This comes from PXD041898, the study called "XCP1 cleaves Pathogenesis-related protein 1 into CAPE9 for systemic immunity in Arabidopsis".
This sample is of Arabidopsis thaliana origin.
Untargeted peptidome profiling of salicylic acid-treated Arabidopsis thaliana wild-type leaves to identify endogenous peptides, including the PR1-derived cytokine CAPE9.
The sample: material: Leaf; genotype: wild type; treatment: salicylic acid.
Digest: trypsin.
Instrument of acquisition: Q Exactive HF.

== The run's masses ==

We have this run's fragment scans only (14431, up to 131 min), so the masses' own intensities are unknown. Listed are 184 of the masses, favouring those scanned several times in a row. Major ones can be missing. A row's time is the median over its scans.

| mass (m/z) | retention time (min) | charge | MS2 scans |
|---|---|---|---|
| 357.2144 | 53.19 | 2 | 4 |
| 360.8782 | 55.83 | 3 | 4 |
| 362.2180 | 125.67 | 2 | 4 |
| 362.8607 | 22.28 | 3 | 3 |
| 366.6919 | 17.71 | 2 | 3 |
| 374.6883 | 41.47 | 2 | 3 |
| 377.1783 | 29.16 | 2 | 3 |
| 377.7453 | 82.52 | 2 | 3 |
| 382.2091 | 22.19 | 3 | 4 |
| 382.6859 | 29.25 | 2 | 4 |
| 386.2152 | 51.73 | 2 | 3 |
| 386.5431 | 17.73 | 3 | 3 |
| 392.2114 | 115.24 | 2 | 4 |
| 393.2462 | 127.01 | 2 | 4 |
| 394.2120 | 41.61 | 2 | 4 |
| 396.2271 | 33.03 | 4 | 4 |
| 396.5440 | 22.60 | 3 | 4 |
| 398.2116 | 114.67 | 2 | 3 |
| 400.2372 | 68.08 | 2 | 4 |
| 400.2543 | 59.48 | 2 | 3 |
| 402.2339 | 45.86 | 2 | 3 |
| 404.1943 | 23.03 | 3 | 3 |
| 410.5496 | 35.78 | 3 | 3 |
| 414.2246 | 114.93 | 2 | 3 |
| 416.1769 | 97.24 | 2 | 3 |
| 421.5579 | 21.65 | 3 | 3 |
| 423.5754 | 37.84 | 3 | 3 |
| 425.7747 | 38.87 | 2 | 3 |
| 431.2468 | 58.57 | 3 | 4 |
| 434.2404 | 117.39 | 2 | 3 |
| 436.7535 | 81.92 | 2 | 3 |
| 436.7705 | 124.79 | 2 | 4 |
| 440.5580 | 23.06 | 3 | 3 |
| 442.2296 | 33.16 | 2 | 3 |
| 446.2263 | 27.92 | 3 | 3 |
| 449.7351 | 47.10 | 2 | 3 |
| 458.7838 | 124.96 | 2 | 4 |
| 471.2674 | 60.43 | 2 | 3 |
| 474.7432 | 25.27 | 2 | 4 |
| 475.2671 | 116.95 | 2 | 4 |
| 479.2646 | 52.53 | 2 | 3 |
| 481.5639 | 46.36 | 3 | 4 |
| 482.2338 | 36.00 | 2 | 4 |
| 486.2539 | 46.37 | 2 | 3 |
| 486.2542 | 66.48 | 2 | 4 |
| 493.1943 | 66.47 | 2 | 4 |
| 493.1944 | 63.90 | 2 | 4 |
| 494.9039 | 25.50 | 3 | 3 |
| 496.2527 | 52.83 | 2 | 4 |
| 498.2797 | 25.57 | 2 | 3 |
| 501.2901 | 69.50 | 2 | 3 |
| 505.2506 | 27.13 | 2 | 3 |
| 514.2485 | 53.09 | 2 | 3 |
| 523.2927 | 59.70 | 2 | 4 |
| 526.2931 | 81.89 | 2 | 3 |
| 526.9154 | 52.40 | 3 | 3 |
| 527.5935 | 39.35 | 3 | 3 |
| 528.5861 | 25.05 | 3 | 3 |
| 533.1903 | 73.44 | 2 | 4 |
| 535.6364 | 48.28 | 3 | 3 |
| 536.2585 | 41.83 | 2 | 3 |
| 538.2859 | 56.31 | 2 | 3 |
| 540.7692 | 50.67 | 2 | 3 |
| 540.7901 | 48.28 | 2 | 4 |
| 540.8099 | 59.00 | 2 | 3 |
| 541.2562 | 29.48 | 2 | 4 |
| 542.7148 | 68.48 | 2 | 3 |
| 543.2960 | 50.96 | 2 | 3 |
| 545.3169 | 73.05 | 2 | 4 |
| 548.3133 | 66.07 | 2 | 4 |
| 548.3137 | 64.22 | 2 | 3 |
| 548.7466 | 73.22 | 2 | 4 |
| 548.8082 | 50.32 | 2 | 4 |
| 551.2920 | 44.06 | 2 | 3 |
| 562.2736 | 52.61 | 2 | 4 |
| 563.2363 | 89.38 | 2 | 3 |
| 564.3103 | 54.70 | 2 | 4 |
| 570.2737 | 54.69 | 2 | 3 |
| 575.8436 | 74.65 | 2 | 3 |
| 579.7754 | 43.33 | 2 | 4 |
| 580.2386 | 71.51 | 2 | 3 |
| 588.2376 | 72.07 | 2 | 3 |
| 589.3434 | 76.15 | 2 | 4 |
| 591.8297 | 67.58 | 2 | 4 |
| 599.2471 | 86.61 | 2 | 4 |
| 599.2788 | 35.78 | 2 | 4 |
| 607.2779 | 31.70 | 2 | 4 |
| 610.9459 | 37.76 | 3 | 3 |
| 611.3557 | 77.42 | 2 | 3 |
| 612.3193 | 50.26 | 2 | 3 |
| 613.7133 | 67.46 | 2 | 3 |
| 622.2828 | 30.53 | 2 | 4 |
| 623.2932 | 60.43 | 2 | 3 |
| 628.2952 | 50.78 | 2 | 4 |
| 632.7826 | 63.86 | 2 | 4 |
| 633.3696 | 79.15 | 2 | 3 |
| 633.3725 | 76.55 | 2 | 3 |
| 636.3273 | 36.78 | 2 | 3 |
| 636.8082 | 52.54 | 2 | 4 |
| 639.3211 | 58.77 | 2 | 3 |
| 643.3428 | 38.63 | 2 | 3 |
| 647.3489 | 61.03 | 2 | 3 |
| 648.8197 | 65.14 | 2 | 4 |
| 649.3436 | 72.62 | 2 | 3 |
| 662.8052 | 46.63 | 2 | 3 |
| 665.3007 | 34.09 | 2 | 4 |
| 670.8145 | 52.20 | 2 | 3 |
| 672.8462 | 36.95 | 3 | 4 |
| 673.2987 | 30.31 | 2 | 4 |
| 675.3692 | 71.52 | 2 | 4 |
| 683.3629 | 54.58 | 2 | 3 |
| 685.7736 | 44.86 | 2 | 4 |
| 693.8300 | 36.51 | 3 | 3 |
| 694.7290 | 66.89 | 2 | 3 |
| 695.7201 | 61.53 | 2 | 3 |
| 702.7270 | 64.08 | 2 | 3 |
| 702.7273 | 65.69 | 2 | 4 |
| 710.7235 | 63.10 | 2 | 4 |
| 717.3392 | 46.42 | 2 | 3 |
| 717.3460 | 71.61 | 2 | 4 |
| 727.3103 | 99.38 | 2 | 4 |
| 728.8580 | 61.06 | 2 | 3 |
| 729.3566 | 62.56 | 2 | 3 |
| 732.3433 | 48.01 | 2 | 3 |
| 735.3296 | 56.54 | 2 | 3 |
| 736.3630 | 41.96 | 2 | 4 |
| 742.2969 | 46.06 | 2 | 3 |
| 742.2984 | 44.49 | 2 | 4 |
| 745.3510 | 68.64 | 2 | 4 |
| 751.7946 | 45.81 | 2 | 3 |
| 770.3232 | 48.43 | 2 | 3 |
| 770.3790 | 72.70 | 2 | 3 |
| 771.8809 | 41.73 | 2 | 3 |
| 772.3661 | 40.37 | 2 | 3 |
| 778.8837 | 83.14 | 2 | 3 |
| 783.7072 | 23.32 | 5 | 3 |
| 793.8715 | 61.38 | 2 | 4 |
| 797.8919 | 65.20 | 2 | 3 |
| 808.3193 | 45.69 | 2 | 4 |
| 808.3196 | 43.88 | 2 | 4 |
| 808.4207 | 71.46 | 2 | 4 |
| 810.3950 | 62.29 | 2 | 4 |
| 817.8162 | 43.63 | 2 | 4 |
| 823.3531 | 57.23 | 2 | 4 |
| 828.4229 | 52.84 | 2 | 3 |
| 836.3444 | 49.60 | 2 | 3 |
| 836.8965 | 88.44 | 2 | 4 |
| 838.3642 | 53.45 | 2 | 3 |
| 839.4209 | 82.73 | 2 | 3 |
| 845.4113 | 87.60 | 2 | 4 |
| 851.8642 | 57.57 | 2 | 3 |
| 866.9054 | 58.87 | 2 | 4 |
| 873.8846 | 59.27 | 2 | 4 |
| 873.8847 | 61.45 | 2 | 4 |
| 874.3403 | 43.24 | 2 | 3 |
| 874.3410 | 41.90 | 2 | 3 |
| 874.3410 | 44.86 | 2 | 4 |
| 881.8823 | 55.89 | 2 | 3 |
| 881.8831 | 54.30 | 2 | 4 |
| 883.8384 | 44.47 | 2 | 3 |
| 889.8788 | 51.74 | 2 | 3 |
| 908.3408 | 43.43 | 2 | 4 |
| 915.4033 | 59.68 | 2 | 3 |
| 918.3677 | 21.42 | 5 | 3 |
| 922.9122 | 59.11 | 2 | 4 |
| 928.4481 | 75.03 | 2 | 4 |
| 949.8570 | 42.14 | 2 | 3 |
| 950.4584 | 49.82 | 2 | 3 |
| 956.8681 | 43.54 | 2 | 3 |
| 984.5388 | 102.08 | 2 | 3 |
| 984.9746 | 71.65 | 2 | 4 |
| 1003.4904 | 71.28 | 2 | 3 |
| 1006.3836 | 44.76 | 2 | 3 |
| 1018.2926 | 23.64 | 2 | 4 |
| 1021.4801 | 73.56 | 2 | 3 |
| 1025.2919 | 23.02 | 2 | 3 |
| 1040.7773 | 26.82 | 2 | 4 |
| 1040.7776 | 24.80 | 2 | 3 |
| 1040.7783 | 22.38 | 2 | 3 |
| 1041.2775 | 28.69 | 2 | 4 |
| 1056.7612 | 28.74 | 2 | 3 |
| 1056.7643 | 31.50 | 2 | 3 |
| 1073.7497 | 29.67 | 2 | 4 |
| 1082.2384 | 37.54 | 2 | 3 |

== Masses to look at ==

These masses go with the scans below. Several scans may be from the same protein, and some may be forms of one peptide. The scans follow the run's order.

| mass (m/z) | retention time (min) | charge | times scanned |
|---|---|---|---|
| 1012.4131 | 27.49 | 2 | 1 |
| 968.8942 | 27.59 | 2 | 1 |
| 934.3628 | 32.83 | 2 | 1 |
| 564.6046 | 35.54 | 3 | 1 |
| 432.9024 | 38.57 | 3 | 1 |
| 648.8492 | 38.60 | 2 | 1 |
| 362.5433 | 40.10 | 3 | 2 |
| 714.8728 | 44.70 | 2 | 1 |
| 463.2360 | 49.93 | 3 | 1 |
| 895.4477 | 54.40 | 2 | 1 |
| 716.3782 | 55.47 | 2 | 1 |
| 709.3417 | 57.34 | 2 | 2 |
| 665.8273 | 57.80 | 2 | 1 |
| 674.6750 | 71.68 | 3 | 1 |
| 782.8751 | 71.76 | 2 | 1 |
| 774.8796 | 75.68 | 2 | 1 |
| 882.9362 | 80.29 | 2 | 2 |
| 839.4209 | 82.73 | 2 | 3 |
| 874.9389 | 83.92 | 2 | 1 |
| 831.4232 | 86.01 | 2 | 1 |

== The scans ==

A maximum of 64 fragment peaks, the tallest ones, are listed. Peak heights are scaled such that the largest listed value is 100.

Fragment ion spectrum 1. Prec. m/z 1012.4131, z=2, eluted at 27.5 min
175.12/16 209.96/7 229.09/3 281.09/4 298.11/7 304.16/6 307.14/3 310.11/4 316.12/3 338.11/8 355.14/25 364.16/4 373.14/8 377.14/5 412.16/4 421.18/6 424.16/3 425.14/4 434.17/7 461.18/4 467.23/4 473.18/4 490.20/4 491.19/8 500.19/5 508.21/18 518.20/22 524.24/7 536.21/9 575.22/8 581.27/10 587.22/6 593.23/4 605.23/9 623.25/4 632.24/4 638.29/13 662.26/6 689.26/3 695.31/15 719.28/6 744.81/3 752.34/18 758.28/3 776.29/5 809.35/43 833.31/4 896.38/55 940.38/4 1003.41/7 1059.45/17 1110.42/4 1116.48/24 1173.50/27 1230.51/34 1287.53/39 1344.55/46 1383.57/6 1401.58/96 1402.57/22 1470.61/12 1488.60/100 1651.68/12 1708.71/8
Peptide candidates:
* SGGGGGYSGGGGGGYSGGGGGGYER (confidence 0.99)
From: Glycine-rich RNA-binding protein 8 (RBG8, Q03251)
Labelled peaks: y1 at 175.12, internal-GGGG at 229.09, b5-18 at 298.11, y2 at 304.16, b5 at 316.12, b6-18 at 355.14, b6 at 373.14, y3 at 467.23, a7 at 508.21, b7-18 at 518.20, y4 at 524.24, b7 at 536.21, y5 at 581.27, b8-18 at 605.23, b8 at 623.25, y6 at 638.29, b9-18 at 662.26, y7 at 695.31, b10-18 at 719.28, y18^2 at 744.81, y8 at 752.34, b11-18 at 776.29, y9 at 809.35, b12-18 at 833.31, y10 at 896.38, y23^2 at 940.38, precursor-18^2 at 1003.41, y11 at 1059.45, b15-18 at 1110.42, y12 at 1116.48, y13 at 1173.50, y14 at 1230.51, y15 at 1287.53, y16 at 1344.55, y17-18 at 1383.57, y17 at 1401.58, y18-18 at 1470.61, y18 at 1488.60, y19 at 1651.68, y20 at 1708.71

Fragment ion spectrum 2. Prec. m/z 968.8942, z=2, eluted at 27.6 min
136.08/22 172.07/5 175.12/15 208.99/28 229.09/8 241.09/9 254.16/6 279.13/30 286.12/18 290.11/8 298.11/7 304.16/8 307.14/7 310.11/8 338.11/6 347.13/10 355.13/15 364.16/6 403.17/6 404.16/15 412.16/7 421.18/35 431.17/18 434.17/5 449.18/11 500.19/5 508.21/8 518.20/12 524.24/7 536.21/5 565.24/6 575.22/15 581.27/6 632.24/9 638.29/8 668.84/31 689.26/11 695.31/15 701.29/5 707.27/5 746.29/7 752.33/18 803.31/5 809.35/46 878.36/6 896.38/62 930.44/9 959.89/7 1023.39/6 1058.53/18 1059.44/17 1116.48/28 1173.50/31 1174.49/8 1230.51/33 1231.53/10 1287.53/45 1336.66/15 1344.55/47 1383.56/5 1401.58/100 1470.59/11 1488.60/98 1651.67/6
Compared with scan 1, the neutral mass is about 87.04 Da lighter. Shared peaks include scan 1's y12, y13, y14, y15, y16, y17, y18 and y19. Shifted by that mass, divided by the ion's charge: that scan's b5 to 229.09 (b4 here), b7 to 449.18 (b6 here), b8 to 536.21 (b7 here), y18^2 to 701.29 (y17^2 here).
Peptide candidates:
* GGGGGYSGGGGGGYSGGGGGGYER (confidence 0.99)
From: Glycine-rich RNA-binding protein 8 (RBG8, Q03251)
Labelled peaks: imm. Y at 136.08, b3 at 172.07, y1 at 175.12, b4 at 229.09, b5 at 286.12, y2 at 304.16, a6 at 421.18, b6-18 at 431.17, b6 at 449.18, a7 at 508.21, b7-18 at 518.20, y4 at 524.24, b7 at 536.21, b8-18 at 575.22, y5 at 581.27, b9-18 at 632.24, y6 at 638.29, b10-18 at 689.26, y7 at 695.31, y17^2 at 701.29, b10 at 707.27, b11-18 at 746.29, y8 at 752.33, b12-18 at 803.31, y9 at 809.35, y10-18 at 878.36, y10 at 896.38, precursor-18^2 at 959.89, b14-18 at 1023.39, y11 at 1059.44, y12 at 1116.48, y13 at 1173.50, y14 at 1230.51, y15 at 1287.53, y16 at 1344.55, y17-18 at 1383.56, y17 at 1401.58, y18-18 at 1470.59, y18 at 1488.60, y19 at 1651.67

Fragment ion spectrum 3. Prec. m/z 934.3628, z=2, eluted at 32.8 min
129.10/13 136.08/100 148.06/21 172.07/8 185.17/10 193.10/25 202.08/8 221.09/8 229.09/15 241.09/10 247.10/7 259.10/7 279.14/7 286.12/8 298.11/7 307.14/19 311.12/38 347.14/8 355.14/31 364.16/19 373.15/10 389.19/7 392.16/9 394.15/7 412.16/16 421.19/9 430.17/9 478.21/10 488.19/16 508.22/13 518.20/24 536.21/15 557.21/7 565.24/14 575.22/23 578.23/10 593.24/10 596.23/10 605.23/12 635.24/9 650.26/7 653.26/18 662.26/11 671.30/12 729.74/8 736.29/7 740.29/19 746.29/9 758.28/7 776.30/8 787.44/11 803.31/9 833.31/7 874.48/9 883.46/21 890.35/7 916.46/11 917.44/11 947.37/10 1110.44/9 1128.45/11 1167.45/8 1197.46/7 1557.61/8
Relative to scan 1, the neutral mass is about 156.10 Da lighter. The peaks in common include that scan's b6 and b7. Moved by the same mass: scan 1's y2 to 148.06 (y1 here), y3 to 311.12 (y2 here), y8 to 596.23 (y7 here), y9 to 653.26 (y8 here), y10 to 740.29 (y9 here).
Peptide candidates:
* SGGGGGYSGGGGGGYSGGGGGGYE (confidence 0.90)
From: Glycine-rich RNA-binding protein 8 (RBG8, Q03251)
Labelled peaks: imm. Y at 136.08, y1 at 148.06, internal-GGG at 172.07, internal-GY-28 at 193.10, b3 at 202.08, internal-GY at 221.09, internal-GGGG at 229.09, b4-18 at 241.09, b4 at 259.10, b5-18 at 298.11, y2 at 311.12, b6-18 at 355.14, b6 at 373.15, a7 at 508.22, b7-18 at 518.20, b7 at 536.21, y7-18 at 578.23, y7 at 596.23, b8-18 at 605.23, y8-18 at 635.24, y8 at 653.26, b9-18 at 662.26, y9 at 740.29, b11-18 at 776.30, b12-18 at 833.31, b13-18 at 890.35, b14-18 at 947.37, b15-18 at 1110.44, b15 at 1128.45, b16-18 at 1197.46, b22 at 1557.61

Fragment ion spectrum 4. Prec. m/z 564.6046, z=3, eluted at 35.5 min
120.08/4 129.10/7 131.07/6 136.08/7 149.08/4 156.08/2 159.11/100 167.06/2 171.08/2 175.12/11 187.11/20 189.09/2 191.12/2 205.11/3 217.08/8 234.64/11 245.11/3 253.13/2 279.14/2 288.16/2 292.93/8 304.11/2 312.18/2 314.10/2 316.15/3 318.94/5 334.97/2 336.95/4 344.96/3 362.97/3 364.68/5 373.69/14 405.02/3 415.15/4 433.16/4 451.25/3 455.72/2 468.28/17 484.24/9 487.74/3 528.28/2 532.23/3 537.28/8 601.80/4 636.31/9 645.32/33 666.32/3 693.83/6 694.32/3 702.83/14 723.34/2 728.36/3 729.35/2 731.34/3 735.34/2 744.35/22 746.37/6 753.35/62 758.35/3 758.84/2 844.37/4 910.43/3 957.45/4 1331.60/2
Peptide candidates:
* SVTDSEVLDYDHRR (confidence 0.99)
From: Pleckstrin homology domain-containing protein 1 (PH1, Q9ST43)
Labelled peaks: imm. Y at 136.08, a2 at 159.11, y1 at 175.12, b2 at 187.11, internal-TD-28 at 189.09, internal-TD at 217.08, y3^2 at 234.64, b3 at 288.16, internal-TDS at 304.11, internal-VTD at 316.15, y5-18^2 at 364.68, y5^2 at 373.69, internal-TDSE at 433.16, y3-17 at 451.25, y3 at 468.28, y7^2 at 487.74, y8-18^2 at 528.28, y8^2 at 537.28, y9^2 at 601.80, y10-18^2 at 636.31, y10^2 at 645.32, y11-18^2 at 693.83, y11-17^2 at 694.32, y11^2 at 702.83, y5-18 at 728.36, y5-17 at 729.35, y12-18^2 at 744.35, y5 at 746.37, y12^2 at 753.35, y6-17 at 844.37, y7-17 at 957.45

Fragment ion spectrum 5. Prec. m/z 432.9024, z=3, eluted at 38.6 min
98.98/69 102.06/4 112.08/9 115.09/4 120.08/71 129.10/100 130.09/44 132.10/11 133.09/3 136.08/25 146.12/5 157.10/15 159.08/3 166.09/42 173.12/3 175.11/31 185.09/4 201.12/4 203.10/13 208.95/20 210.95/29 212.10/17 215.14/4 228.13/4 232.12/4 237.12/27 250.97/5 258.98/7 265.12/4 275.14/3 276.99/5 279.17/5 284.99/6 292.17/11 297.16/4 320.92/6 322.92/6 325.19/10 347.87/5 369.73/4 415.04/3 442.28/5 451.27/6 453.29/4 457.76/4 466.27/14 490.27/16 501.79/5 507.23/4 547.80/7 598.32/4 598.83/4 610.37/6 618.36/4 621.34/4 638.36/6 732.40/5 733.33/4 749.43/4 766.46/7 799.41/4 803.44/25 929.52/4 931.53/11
Peptide candidates:
* TTYKANKPNLF (confidence 0.99)
From: Large ribosomal subunit protein eL20y (RPL18AB, P51418)
Labelled peaks: imm. F at 120.08, imm. Y at 136.08, y1 at 166.09, a2 at 175.11, b2-18 at 185.09, b2 at 203.10, y2 at 279.17, internal-PNL at 325.19, internal-KANK at 442.28, internal-KPNL at 453.29, y8-17^2 at 457.76, y8^2 at 466.27, y4 at 490.27, y9^2 at 547.80, y10^2 at 598.32, y10^2 13C at 598.83, y5 at 618.36, y6 at 732.40, y7 at 803.44, y8 at 931.53

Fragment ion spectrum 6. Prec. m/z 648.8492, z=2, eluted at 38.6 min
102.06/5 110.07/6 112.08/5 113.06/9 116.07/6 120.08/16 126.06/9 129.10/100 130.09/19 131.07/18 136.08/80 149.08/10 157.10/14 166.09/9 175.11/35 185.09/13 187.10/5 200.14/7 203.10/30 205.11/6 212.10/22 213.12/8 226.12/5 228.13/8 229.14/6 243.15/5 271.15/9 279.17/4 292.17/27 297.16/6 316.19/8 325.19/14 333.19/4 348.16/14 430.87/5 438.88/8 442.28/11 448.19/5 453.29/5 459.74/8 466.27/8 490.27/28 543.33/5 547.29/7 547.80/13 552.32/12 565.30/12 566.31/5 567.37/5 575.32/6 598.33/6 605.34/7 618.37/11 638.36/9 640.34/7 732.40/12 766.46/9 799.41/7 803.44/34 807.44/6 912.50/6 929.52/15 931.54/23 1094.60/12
Same neutral mass as scan 5, at another charge and at about the same time. The peaks in common include scan 5's y4, y5, y6, y7, y8, y8^2, y9^2 and y10^2.
Peptide candidates:
* TTYKANKPNLF (confidence 0.99)
From: Large ribosomal subunit protein eL20y (RPL18AB, P51418)
Labelled peaks: imm. F at 120.08, imm. Y at 136.08, y1 at 166.09, a2 at 175.11, b2-18 at 185.09, internal-KA at 200.14, b2 at 203.10, internal-PN at 212.10, internal-NL at 228.13, internal-NK at 243.15, y2 at 279.17, internal-YK at 292.17, internal-PNL at 325.19, b3-18 at 348.16, internal-KANK at 442.28, internal-KPNL at 453.29, y8^2 at 466.27, y4 at 490.27, b5-18 at 547.29, y9^2 at 547.80, b5 at 565.30, b10^2 at 566.31, y10^2 at 598.33, y5 at 618.37, precursor-17^2 at 640.34, y6 at 732.40, y7 at 803.44, b7 at 807.44, y8 at 931.54, y9 at 1094.60

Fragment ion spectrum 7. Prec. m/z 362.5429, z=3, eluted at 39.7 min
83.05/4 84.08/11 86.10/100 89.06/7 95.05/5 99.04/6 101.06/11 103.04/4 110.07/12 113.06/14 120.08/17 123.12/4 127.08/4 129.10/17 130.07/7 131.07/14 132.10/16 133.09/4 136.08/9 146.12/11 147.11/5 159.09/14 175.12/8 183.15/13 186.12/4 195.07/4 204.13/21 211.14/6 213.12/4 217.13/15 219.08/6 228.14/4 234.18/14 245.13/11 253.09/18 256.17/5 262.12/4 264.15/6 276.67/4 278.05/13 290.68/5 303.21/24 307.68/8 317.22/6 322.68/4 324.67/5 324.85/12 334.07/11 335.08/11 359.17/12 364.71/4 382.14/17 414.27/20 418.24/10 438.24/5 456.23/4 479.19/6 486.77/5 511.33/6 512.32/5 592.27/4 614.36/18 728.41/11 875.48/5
Peptide candidates:
* LPFNPVDKR (confidence 0.99)
From: ATPase 2, plasma membrane-type (AHA2, P19456) (or a close relative)
Labelled peaks: imm. K-17 at 84.08, imm. L/I at 86.10, imm. F at 120.08, y1 at 175.12, a2 at 183.15, b2 at 211.14, y2 at 303.21, y5^2 at 307.68, y8^3 at 324.85, internal-PFN at 359.17, y6^2 at 364.71, y3 at 418.24, y7^2 at 438.24, internal-PFNP at 456.23, y8^2 at 486.77, y5 at 614.36, y6 at 728.41, y7 at 875.48

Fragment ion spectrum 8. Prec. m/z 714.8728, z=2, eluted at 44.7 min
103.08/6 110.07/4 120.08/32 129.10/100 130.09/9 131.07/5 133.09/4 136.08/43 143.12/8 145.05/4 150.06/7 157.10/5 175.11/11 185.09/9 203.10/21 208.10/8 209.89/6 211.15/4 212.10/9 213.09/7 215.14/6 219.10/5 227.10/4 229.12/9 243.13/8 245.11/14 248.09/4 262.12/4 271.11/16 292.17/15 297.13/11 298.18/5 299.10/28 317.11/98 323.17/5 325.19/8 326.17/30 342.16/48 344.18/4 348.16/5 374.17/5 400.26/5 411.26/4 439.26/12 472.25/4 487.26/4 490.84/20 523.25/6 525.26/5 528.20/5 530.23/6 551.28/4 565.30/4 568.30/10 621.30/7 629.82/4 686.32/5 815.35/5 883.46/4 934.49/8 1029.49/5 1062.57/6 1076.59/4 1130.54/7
Peptide candidates:
* TTYKANKPNLFM isolated at M+1 (confidence 0.85)
From: Large ribosomal subunit protein eL20y (RPL18AB, P51418)
Labelled peaks: imm. F at 120.08, imm. Y at 136.08, y1 at 150.06, a2 at 175.11, b2-18 at 185.09, b2 at 203.10, y2 at 297.13, internal-PNL at 325.19, b3-18 at 348.16, internal-PNLF at 472.25, b5 at 565.30, y5 at 621.30, y8 at 934.49, y9 at 1062.57

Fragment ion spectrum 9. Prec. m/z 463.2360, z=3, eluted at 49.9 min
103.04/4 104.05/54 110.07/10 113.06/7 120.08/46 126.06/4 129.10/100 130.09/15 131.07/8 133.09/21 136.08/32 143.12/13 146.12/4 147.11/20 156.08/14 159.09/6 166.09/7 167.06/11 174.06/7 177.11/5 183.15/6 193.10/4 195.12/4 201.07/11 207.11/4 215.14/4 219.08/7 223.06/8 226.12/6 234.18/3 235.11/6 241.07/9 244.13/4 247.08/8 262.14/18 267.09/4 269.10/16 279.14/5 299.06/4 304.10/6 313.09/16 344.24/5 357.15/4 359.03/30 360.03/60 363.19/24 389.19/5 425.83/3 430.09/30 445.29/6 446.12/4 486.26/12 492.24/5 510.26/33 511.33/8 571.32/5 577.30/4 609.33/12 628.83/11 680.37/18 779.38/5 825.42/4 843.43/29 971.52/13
Peptide candidates:
* MDGIKYAVFTDK (confidence 0.99)
From: Large ribosomal subunit protein uL23cz/uL23cy (rpl23-A, P61845)
Labelled peaks: imm. M at 104.05, imm. F at 120.08, y1-18 at 129.10, y1-17 at 130.09, imm. Y at 136.08, y1 at 147.11, internal-YA-28 at 207.11, a2 at 219.08, internal-YA at 235.11, y2-18 at 244.13, b2 at 247.08, y2 at 262.14, b3 at 304.10, y3 at 363.19, y8^2 at 486.26, y4-18 at 492.24, y4 at 510.26, y10^2 at 571.32, y5 at 609.33, y11^2 at 628.83, y6 at 680.37, b7 at 779.38, y7-18 at 825.42, y7 at 843.43, y8 at 971.52

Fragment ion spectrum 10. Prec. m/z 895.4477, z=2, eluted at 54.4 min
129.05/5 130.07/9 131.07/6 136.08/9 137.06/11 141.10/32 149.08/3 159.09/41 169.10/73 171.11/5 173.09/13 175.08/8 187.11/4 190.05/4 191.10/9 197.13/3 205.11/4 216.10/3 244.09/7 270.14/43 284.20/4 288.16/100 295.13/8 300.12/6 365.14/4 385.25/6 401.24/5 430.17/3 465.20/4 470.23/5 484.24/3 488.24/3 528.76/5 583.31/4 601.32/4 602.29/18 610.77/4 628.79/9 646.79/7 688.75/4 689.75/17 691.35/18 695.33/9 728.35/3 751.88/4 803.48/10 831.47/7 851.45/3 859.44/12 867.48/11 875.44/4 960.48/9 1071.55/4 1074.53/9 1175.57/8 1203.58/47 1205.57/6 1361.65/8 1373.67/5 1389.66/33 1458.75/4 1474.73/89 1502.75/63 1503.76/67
Peptide candidates:
* AVYRSNPATNEWIPAT (confidence 0.99)
From: hypothetical protein (At4g37300, A0A7G2F438)
Labelled peaks: imm. Y at 136.08, internal-PA-28 at 141.10, imm. W at 159.09, internal-PA at 169.10, b2 at 171.11, y2-18 at 173.09, y2 at 191.10, internal-TN at 216.10, internal-NE at 244.09, y3-18 at 270.14, y3 at 288.16, y4 at 401.24, internal-NEW at 430.17, b10-18^2 at 528.76, b11^2 at 602.29, b6 at 691.35, b12^2 at 695.33, b13^2 at 751.88, b8 at 859.44, b9 at 960.48, b10 at 1074.53, b11 at 1203.58, a12 at 1361.65, b12 at 1389.66, b13 at 1502.75, b13 13C at 1503.76

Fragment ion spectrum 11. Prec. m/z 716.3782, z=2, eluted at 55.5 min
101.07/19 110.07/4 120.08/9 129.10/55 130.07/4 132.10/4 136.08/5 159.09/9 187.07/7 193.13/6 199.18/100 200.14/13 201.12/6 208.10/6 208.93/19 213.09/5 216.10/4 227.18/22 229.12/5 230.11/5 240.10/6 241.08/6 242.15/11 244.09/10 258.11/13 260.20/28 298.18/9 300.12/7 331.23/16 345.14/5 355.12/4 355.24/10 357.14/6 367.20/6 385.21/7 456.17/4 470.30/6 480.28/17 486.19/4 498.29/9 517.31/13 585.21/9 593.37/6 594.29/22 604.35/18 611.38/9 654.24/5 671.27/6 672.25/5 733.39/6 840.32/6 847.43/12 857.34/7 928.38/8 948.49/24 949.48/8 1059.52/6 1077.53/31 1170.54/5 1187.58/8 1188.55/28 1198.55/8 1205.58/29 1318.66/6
Peptide candidates:
* IIQETNESWAKL (confidence 0.99)
From: Soluble inorganic pyrophosphatase 6, chloroplastic (PPA6, Q9LXC9)
Labelled peaks: imm. Q at 101.07, y1 at 132.10, imm. W at 159.09, a2 at 199.18, internal-AK at 200.14, internal-TN at 216.10, b2 at 227.18, internal-QE-28 at 230.11, internal-QE-18 at 240.10, internal-IQ at 242.15, internal-NE at 244.09, internal-QE at 258.11, y2 at 260.20, y3 at 331.23, internal-ETN at 345.14, b3 at 355.24, y6^2 at 367.20, y4 at 517.31, y10-18^2 at 594.29, y5 at 604.35, y6 at 733.39, y7 at 847.43, y8 at 948.49, y9-18 at 1059.52, y9 at 1077.53, y10-18 at 1187.58, y10-17 at 1188.55, y10 at 1205.58, y11 at 1318.66

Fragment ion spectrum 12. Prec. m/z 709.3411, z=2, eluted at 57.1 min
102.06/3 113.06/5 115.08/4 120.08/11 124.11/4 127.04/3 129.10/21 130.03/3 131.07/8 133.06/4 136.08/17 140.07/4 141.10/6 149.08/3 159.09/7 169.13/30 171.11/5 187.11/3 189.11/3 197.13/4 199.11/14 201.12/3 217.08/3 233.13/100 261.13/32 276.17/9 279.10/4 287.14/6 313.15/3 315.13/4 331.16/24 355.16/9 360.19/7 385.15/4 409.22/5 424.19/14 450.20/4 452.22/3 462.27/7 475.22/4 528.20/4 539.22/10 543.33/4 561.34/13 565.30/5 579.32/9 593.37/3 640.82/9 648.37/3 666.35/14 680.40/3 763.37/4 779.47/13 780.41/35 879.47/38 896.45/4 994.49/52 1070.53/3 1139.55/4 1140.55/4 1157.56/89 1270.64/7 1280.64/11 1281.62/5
Peptide candidates:
* M[Oxidation]IYDVNSGLFRS (confidence 0.99)
From: Wound-induced basic protein (At3g07230, A0A654F4Y0)
Labelled peaks: imm. F at 120.08, imm. Y at 136.08, internal-GL at 171.11, b2-64 at 197.13, a2 at 233.13, b2 at 261.13, internal-YD at 279.10, b3-64 at 360.19, y3 at 409.22, b3 at 424.19, b4-64 at 475.22, b4 at 539.22, y5 at 579.32, y6 at 666.35, y7-17 at 763.37, y7 at 780.41, y8 at 879.47, y9 at 994.49, y10-18 at 1139.55, y10-17 at 1140.55, y10 at 1157.56, y11 at 1270.64

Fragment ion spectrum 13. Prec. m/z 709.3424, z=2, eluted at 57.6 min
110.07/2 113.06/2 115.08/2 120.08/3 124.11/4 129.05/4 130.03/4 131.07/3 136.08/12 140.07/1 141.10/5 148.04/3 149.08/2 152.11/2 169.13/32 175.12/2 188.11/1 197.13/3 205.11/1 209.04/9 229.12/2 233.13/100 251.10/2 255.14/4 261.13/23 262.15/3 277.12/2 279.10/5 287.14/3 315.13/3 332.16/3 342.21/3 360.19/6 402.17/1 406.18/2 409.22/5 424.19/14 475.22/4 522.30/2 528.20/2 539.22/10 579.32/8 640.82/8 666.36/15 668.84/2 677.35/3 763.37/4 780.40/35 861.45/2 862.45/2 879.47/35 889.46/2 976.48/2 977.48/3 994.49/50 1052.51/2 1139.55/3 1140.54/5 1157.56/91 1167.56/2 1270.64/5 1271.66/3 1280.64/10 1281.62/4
Same precursor as scan 12 and at about the same time. The peaks in common include that scan's y3, y5, y6, y7, y8, y9, y10 and y11.
Peptide candidates:
* M[Oxidation]IYDVNSGLFRS (confidence 0.99)
From: Wound-induced basic protein (At3g07230, A0A654F4Y0)
Labelled peaks: imm. F at 120.08, imm. Y at 136.08, b2-64 at 197.13, a2 at 233.13, internal-YD-28 at 251.10, b2 at 261.13, y2 at 262.15, internal-YD at 279.10, b3-64 at 360.19, b3-18 at 406.18, y3 at 409.22, b3 at 424.19, b4-64 at 475.22, y4 at 522.30, b4 at 539.22, y5 at 579.32, y6 at 666.36, precursor-64^2 at 677.35, y7-17 at 763.37, y7 at 780.40, y8-18 at 861.45, y8-17 at 862.45, y8 at 879.47, y9-18 at 976.48, y9-17 at 977.48, y9 at 994.49, y10-18 at 1139.55, y10-17 at 1140.54, y10 at 1157.56, y11 at 1270.64

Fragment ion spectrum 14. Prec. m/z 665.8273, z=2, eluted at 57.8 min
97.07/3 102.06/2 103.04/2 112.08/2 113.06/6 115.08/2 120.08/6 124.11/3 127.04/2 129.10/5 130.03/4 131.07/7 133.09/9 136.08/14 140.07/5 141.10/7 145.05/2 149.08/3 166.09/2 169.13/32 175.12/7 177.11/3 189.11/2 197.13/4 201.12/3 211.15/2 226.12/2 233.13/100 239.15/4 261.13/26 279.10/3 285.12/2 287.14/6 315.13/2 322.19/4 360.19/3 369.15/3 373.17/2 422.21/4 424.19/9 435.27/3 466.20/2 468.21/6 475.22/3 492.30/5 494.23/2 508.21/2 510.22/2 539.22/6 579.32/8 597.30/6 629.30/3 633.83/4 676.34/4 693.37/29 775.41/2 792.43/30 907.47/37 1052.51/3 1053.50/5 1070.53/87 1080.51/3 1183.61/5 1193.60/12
Against scan 12, this peptide measures about 87.03 Da lighter. The peaks in common include that scan's b2, b3 and b4. Shifted by that mass: scan 12's y3 to 322.19 (y2 here), y5 to 492.30 (y4 here), y6 to 579.32 (y5 here), y7 to 693.37 (y6 here), y8 to 792.43 (y7 here).
Peptide candidates:
* M[Oxidation]IYDVNSGLFR (confidence 0.99)
From: Wound-induced basic protein (At3g07230, A0A654F4Y0)
Labelled peaks: imm. F at 120.08, imm. Y at 136.08, y1 at 175.12, b2-64 at 197.13, a2 at 233.13, b2 at 261.13, internal-YD at 279.10, y2 at 322.19, b3-64 at 360.19, b3 at 424.19, y3 at 435.27, b4-64 at 475.22, y4 at 492.30, b4 at 539.22, y5 at 579.32, precursor-64^2 at 633.83, y6-17 at 676.34, y6 at 693.37, y7-17 at 775.41, y7 at 792.43, y8 at 907.47, y9-18 at 1052.51, y9-17 at 1053.50, y9 at 1070.53, y10 at 1183.61

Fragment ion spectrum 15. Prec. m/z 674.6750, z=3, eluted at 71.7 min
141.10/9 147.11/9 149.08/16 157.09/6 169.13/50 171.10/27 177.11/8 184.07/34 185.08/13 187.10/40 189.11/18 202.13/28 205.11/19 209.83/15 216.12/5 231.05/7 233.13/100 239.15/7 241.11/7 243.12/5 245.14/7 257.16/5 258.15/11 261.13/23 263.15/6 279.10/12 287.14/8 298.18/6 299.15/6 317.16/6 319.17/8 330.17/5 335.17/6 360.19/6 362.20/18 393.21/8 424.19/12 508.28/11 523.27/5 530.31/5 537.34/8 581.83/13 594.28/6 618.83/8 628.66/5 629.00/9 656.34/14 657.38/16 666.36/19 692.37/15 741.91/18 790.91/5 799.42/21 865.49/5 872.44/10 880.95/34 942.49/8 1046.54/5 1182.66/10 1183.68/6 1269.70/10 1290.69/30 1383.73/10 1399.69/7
Peptide candidates:
* M[Oxidation]IYDVNSGLFRSFLSQK isolated at M+1 (confidence 0.99)
From: Wound-induced basic protein (At3g07230, A0A654F4Y0)
Labelled peaks: y1 at 147.11, a2 at 233.13, y2-18 at 257.16, y2-17 at 258.15, b3-64 at 360.19, y3 at 362.20, b3 at 424.19, y12^2 at 692.37, y13^2 at 741.91, y14-17^2 at 790.91, y14^2 at 799.42, y7 at 865.49, y15-17^2 at 872.44, y15^2 at 880.95, y10 at 1182.66, y11 at 1269.70, y12 at 1383.73, b12 at 1399.69

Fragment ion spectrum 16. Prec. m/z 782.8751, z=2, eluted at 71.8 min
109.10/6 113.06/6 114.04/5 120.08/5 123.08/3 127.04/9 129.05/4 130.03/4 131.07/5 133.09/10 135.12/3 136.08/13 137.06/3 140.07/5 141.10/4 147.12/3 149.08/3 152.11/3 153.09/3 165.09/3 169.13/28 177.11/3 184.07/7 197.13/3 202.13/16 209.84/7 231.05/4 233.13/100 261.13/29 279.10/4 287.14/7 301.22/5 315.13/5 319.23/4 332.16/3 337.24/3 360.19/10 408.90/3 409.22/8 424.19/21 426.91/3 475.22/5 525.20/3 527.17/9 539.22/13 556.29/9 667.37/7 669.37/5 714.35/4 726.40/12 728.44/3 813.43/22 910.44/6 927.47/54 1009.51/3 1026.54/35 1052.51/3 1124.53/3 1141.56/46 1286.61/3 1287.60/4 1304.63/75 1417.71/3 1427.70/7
Compared with scan 13, this peptide measures about 147.07 Da heavier. Recurring here: that scan's b2, b3 and b4. Shifted by that mass: scan 13's y2 to 409.22 (y3 here), y3 to 556.29 (y4 here), y4 to 669.37 (y5 here), y5 to 726.40 (y6 here), y6 to 813.43 (y7 here).
Peptide candidates:
* M[Oxidation]IYDVNSGLFRSF (confidence 0.99)
From: Wound-induced basic protein (At3g07230, A0A654F4Y0)
Labelled peaks: imm. F at 120.08, imm. Y at 136.08, b2-64 at 197.13, a2 at 233.13, b2 at 261.13, internal-YD at 279.10, b3-64 at 360.19, y3 at 409.22, b3 at 424.19, b4-64 at 475.22, b4 at 539.22, y4 at 556.29, y5 at 669.37, y6 at 726.40, y7 at 813.43, y8-17 at 910.44, y8 at 927.47, y9-17 at 1009.51, y9 at 1026.54, y10-17 at 1124.53, y10 at 1141.56, y11-18 at 1286.61, y11-17 at 1287.60, y11 at 1304.63, y12 at 1417.71

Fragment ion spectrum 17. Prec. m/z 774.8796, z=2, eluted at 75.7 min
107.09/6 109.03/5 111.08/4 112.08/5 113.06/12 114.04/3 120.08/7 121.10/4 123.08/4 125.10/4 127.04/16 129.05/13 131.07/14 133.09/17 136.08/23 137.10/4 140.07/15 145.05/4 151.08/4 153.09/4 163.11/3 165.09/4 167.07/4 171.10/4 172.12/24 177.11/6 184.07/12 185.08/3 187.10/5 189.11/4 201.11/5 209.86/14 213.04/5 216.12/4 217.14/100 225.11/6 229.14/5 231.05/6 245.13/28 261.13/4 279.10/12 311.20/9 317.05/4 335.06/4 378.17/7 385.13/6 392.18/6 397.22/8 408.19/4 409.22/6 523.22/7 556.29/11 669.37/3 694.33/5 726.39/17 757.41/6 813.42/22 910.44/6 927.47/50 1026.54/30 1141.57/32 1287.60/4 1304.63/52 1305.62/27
Compared with scan 16, the neutral mass is about 15.99 Da lighter. Shared peaks include scan 16's y4, y5, y6, y7, y8, y9, y10 and y11. Shifted by that mass: that scan's b2 to 245.13, b3 to 408.19, b4 to 523.22.
Peptide candidates:
* MIYDVNSGLFRSF (confidence 0.99)
From: Wound-induced basic protein (At3g07230, A0A654F4Y0)
Labelled peaks: imm. F at 120.08, imm. Y at 136.08, a2 at 217.14, b2 at 245.13, internal-YD at 279.10, internal-YDV at 378.17, internal-IYD at 392.18, b3 at 408.19, y3 at 409.22, b4 at 523.22, y4 at 556.29, y5 at 669.37, y6 at 726.39, y7 at 813.42, y8-17 at 910.44, y8 at 927.47, y9 at 1026.54, y10 at 1141.57, y11-17 at 1287.60, y11 at 1304.63

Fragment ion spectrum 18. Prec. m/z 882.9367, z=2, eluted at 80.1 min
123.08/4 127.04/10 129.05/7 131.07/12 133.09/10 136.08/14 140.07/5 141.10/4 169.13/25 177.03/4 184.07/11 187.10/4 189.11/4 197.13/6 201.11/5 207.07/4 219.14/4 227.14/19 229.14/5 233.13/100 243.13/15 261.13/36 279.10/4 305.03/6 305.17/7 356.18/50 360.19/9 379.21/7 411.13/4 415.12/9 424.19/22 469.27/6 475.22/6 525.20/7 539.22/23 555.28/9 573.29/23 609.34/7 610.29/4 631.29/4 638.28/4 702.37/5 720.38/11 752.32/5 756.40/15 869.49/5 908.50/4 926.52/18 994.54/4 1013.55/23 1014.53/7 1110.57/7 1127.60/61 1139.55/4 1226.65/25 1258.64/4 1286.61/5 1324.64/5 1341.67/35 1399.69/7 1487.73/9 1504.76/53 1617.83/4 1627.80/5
Relative to scan 16, this peptide measures about 200.12 Da heavier. Shared peaks include scan 16's b2, b3 and b4. Shifted by that mass: scan 16's y3 to 609.34 (y5 here), y4 to 756.40 (y6 here), y5 to 869.49 (y7 here), y6 to 926.52 (y8 here), y7 to 1013.55 (y9 here).
Peptide candidates:
* M[Oxidation]IYDVNSGLFRSFLS (confidence 0.99)
From: Wound-induced basic protein (At3g07230, A0A654F4Y0)
Labelled peaks: imm. Y at 136.08, b2-64 at 197.13, y2 at 219.14, a2 at 233.13, b2 at 261.13, internal-YD at 279.10, b3-64 at 360.19, b3 at 424.19, b4-64 at 475.22, b4 at 539.22, y5 at 609.34, a5 at 610.29, b5 at 638.28, b6 at 752.32, y6 at 756.40, y7 at 869.49, y8-18 at 908.50, y8 at 926.52, y9 at 1013.55, y10-17 at 1110.57, y10 at 1127.60, y11 at 1226.65, y12-17 at 1324.64, y12 at 1341.67, b12 at 1399.69, y13-17 at 1487.73, y13 at 1504.76, y14 at 1617.83

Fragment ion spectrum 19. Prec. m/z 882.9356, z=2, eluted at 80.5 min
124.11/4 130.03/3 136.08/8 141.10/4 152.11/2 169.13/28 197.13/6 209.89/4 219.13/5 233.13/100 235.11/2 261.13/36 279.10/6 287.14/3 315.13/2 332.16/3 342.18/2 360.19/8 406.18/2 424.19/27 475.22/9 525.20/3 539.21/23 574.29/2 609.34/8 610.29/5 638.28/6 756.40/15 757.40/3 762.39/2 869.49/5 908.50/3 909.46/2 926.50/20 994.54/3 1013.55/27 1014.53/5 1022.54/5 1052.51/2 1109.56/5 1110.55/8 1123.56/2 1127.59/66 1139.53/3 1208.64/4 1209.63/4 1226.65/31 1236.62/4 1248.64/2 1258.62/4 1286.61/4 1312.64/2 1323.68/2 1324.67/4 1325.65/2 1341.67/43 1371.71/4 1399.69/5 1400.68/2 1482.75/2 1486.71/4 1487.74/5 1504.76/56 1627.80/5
Same precursor as scan 18 and at about the same time. The peaks in common include that scan's y6, y7, y8, y9, y10, y11, y12 and y13.
Peptide candidates:
* M[Oxidation]IYDVNSGLFRSFLS (confidence 0.99)
From: Wound-induced basic protein (At3g07230, A0A654F4Y0)
Labelled peaks: imm. Y at 136.08, b2-64 at 197.13, y2 at 219.13, a2 at 233.13, internal-SF at 235.11, b2 at 261.13, internal-YD at 279.10, b3-64 at 360.19, b3-18 at 406.18, b3 at 424.19, b4-64 at 475.22, b4 at 539.21, b5-64 at 574.29, y5 at 609.34, a5 at 610.29, b5 at 638.28, y6 at 756.40, y7 at 869.49, y8-18 at 908.50, y8 at 926.50, y9 at 1013.55, y10-18 at 1109.56, y10-17 at 1110.55, y10 at 1127.59, y11-18 at 1208.64, y11-17 at 1209.63, y11 at 1226.65, b11-64 at 1248.64, b11 at 1312.64, y12-18 at 1323.68, y12-17 at 1324.67, y12 at 1341.67, b12 at 1399.69, y13-18 at 1486.71, y13-17 at 1487.74, y13 at 1504.76

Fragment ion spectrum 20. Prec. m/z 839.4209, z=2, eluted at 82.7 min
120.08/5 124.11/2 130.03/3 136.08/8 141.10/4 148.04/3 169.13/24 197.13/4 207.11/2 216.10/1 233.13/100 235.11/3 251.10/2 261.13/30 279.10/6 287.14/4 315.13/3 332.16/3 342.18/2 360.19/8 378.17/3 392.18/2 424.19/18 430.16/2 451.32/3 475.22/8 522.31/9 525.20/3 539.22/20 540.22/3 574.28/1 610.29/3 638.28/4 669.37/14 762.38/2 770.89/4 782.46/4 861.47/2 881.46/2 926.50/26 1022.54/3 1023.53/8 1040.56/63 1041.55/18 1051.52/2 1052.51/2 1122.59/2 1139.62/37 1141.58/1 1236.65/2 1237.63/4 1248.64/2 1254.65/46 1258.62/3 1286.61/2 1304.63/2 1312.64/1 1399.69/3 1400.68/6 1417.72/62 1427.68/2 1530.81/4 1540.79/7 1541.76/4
Against scan 19, the neutral mass is about 87.03 Da lighter. Shared peaks include scan 19's b2, b3, b4, b5 and b11. Shifted by that mass: scan 19's y5 to 522.31 (y4 here), y6 to 669.37 (y5 here), y7 to 782.46 (y6 here), y9 to 926.50 (y8 here), y10 to 1040.56 (y9 here).
Peptide candidates:
* M[Oxidation]IYDVNSGLFRSFL (confidence 0.99)
From: Wound-induced basic protein (At3g07230, A0A654F4Y0)
Labelled peaks: imm. F at 120.08, imm. Y at 136.08, b2-64 at 197.13, internal-SF-28 at 207.11, a2 at 233.13, internal-SF at 235.11, internal-YD-28 at 251.10, b2 at 261.13, internal-YD at 279.10, b3-64 at 360.19, internal-YDV at 378.17, internal-IYD at 392.18, b3 at 424.19, b4-64 at 475.22, y4 at 522.31, b4 at 539.22, a5 at 610.29, b5 at 638.28, y5 at 669.37, y6 at 782.46, y8 at 926.50, y9-18 at 1022.54, y9-17 at 1023.53, y9 at 1040.56, y10-17 at 1122.59, y10 at 1139.62, y11-18 at 1236.65, y11-17 at 1237.63, b11-64 at 1248.64, y11 at 1254.65, b11 at 1312.64, y12-17 at 1400.68, y12 at 1417.72, y13 at 1530.81

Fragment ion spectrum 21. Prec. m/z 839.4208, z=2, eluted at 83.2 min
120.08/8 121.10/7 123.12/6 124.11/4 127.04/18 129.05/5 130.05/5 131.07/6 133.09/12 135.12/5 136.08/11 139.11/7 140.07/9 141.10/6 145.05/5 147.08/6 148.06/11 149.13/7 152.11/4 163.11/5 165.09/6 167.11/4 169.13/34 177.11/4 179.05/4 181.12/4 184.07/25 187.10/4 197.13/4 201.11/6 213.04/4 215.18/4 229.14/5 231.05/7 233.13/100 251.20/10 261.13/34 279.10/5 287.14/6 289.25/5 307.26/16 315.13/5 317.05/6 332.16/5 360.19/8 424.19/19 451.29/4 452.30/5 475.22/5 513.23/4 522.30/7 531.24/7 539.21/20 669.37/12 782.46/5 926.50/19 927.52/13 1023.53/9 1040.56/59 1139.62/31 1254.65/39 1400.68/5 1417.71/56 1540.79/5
The same precursor as scan 20 and at about the same time. Shared peaks include that scan's y4, y5, y6, y8, y9, y10, y11 and y12.
Peptide candidates:
* M[Oxidation]IYDVNSGLFRSFL (confidence 0.99)
From: Wound-induced basic protein (At3g07230, A0A654F4Y0)
Labelled peaks: imm. F at 120.08, imm. Y at 136.08, b2-64 at 197.13, a2 at 233.13, b2 at 261.13, internal-YD at 279.10, b3-64 at 360.19, b3 at 424.19, b4-64 at 475.22, y4 at 522.30, b4 at 539.21, y5 at 669.37, y6 at 782.46, y8 at 926.50, y9-17 at 1023.53, y9 at 1040.56, y10 at 1139.62, y11 at 1254.65, y12-17 at 1400.68, y12 at 1417.71

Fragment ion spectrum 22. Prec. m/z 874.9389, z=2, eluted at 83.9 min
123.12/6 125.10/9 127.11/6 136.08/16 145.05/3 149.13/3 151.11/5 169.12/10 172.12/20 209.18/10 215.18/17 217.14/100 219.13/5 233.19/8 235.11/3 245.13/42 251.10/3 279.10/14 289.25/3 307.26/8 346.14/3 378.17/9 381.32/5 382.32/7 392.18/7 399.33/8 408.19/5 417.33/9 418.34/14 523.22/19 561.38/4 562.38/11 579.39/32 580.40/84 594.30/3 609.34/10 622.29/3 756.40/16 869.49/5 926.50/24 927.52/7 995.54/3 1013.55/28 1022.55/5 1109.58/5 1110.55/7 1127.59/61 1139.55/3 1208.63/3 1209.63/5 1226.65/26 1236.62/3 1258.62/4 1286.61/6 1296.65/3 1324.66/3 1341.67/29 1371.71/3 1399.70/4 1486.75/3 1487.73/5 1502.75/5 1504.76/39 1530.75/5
Compared with scan 19, the neutral mass is about 15.99 Da lighter. The peaks in common include that scan's y6, y7, y8, y9, y10, y11, y12 and y13. Shifted by that mass: that scan's b2 to 245.13, b3 to 408.19, b4 to 523.22, b5 to 622.29, b11 to 1296.65.
Peptide candidates:
* MIYDVNSGLFRSFLS (confidence 0.99)
From: Wound-induced basic protein (At3g07230, A0A654F4Y0)
Labelled peaks: imm. Y at 136.08, a2 at 217.14, y2 at 219.13, internal-SF at 235.11, b2 at 245.13, internal-YD-28 at 251.10, internal-YD at 279.10, internal-YDV at 378.17, internal-IYD at 392.18, b3 at 408.19, b4 at 523.22, a5 at 594.30, y5 at 609.34, b5 at 622.29, y6 at 756.40, y7 at 869.49, y8 at 926.50, y9-18 at 995.54, y9 at 1013.55, y10-18 at 1109.58, y10-17 at 1110.55, y10 at 1127.59, y11-18 at 1208.63, y11-17 at 1209.63, y11 at 1226.65, b11 at 1296.65, y12-17 at 1324.66, y12 at 1341.67, y13-18 at 1486.75, y13-17 at 1487.73, a13 at 1502.75, y13 at 1504.76, b13 at 1530.75

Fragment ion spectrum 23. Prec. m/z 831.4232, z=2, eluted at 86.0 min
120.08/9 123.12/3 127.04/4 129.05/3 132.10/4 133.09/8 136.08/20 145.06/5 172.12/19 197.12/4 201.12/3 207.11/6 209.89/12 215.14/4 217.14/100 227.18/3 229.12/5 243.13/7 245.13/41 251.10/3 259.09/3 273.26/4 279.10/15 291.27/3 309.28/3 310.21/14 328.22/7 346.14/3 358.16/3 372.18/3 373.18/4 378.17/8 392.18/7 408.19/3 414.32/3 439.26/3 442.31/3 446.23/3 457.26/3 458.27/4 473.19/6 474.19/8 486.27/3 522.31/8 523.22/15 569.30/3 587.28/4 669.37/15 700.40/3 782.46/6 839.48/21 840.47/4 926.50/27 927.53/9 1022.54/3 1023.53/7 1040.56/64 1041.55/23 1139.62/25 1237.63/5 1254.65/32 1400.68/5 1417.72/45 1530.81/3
Against scan 21, this peptide measures about 16.00 Da lighter. The peaks in common include scan 21's y4, y5, y6, y8, y9, y10, y11 and y12. Shifted by that mass: scan 21's b2 to 245.13, b3 to 408.19, b4 to 523.22.
Peptide candidates:
* MIYDVNSGLFRSFL (confidence 0.99)
From: Wound-induced basic protein (At3g07230, A0A654F4Y0)
Labelled peaks: imm. F at 120.08, y1 at 132.10, imm. Y at 136.08, internal-SG at 145.06, a2 at 217.14, b2 at 245.13, internal-YD-28 at 251.10, internal-YD at 279.10, internal-YDV at 378.17, internal-IYD at 392.18, b3 at 408.19, y4 at 522.31, b4 at 523.22, y5 at 669.37, y6 at 782.46, y7 at 839.48, y8 at 926.50, y9-18 at 1022.54, y9-17 at 1023.53, y9 at 1040.56, y10 at 1139.62, y11-17 at 1237.63, y11 at 1254.65, y12-17 at 1400.68, y12 at 1417.72, y13 at 1530.81

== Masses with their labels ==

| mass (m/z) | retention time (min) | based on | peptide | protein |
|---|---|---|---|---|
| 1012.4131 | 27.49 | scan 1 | SGGGGGYSGGGGGGYSGGGGGGYER | RBG8 |
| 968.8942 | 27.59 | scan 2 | GGGGGYSGGGGGGYSGGGGGGYER | RBG8 |
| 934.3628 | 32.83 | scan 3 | SGGGGGYSGGGGGGYSGGGGGGYE | RBG8 |
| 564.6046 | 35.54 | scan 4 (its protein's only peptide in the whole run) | SVTDSEVLDYDHRR | PH1 (rests on one peptide) |
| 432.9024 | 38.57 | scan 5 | TTYKANKPNLF | RPL18AB |
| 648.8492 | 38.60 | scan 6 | TTYKANKPNLF | RPL18AB |
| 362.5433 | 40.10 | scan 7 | LPFNPVDKR | AHA2 (or a close relative) |
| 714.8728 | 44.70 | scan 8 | TTYKANKPNLFM isolated at M+1 | RPL18AB |
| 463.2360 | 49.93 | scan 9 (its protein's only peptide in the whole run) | MDGIKYAVFTDK | rpl23-A (rests on one peptide) |
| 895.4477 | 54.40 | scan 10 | AVYRSNPATNEWIPAT | hypothetical protein (A0A7G2F438) |
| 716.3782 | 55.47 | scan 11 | IIQETNESWAKL | PPA6 |
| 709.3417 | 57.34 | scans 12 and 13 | M[Oxidation]IYDVNSGLFRS | Wound-induced basic protein (A0A654F4Y0) |
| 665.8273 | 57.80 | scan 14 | M[Oxidation]IYDVNSGLFR | Wound-induced basic protein (A0A654F4Y0) |
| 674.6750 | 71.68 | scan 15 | M[Oxidation]IYDVNSGLFRSFLSQK isolated at M+1 | Wound-induced basic protein (A0A654F4Y0) |
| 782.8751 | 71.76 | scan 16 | M[Oxidation]IYDVNSGLFRSF | Wound-induced basic protein (A0A654F4Y0) |
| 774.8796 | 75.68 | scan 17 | MIYDVNSGLFRSF | Wound-induced basic protein (A0A654F4Y0) |
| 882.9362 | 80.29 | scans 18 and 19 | M[Oxidation]IYDVNSGLFRSFLS | Wound-induced basic protein (A0A654F4Y0) |
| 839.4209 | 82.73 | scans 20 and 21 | M[Oxidation]IYDVNSGLFRSFL | Wound-induced basic protein (A0A654F4Y0) |
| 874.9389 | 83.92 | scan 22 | MIYDVNSGLFRSFLS | Wound-induced basic protein (A0A654F4Y0) |
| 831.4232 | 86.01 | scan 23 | MIYDVNSGLFRSFL | Wound-induced basic protein (A0A654F4Y0) |

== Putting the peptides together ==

- Scans 1, 2 and 3: 3 peptides of Glycine-rich RNA-binding protein 8 (RBG8, Q03251). These scans cover residues 103-127 of its 169 residues.
- Scans 5, 6 and 8: 2 peptides of Large ribosomal subunit protein eL20y (RPL18AB, P51418). These scans cover residues 167-178 of its 178 residues.
- Scans 12, 13, 14, 15, 16, 17, 18, 19, 20, 21, 22 and 23: 6 peptides of Wound-induced basic protein (At3g07230, A0A654F4Y0). These scans cover residues 1-17 of its 46 residues.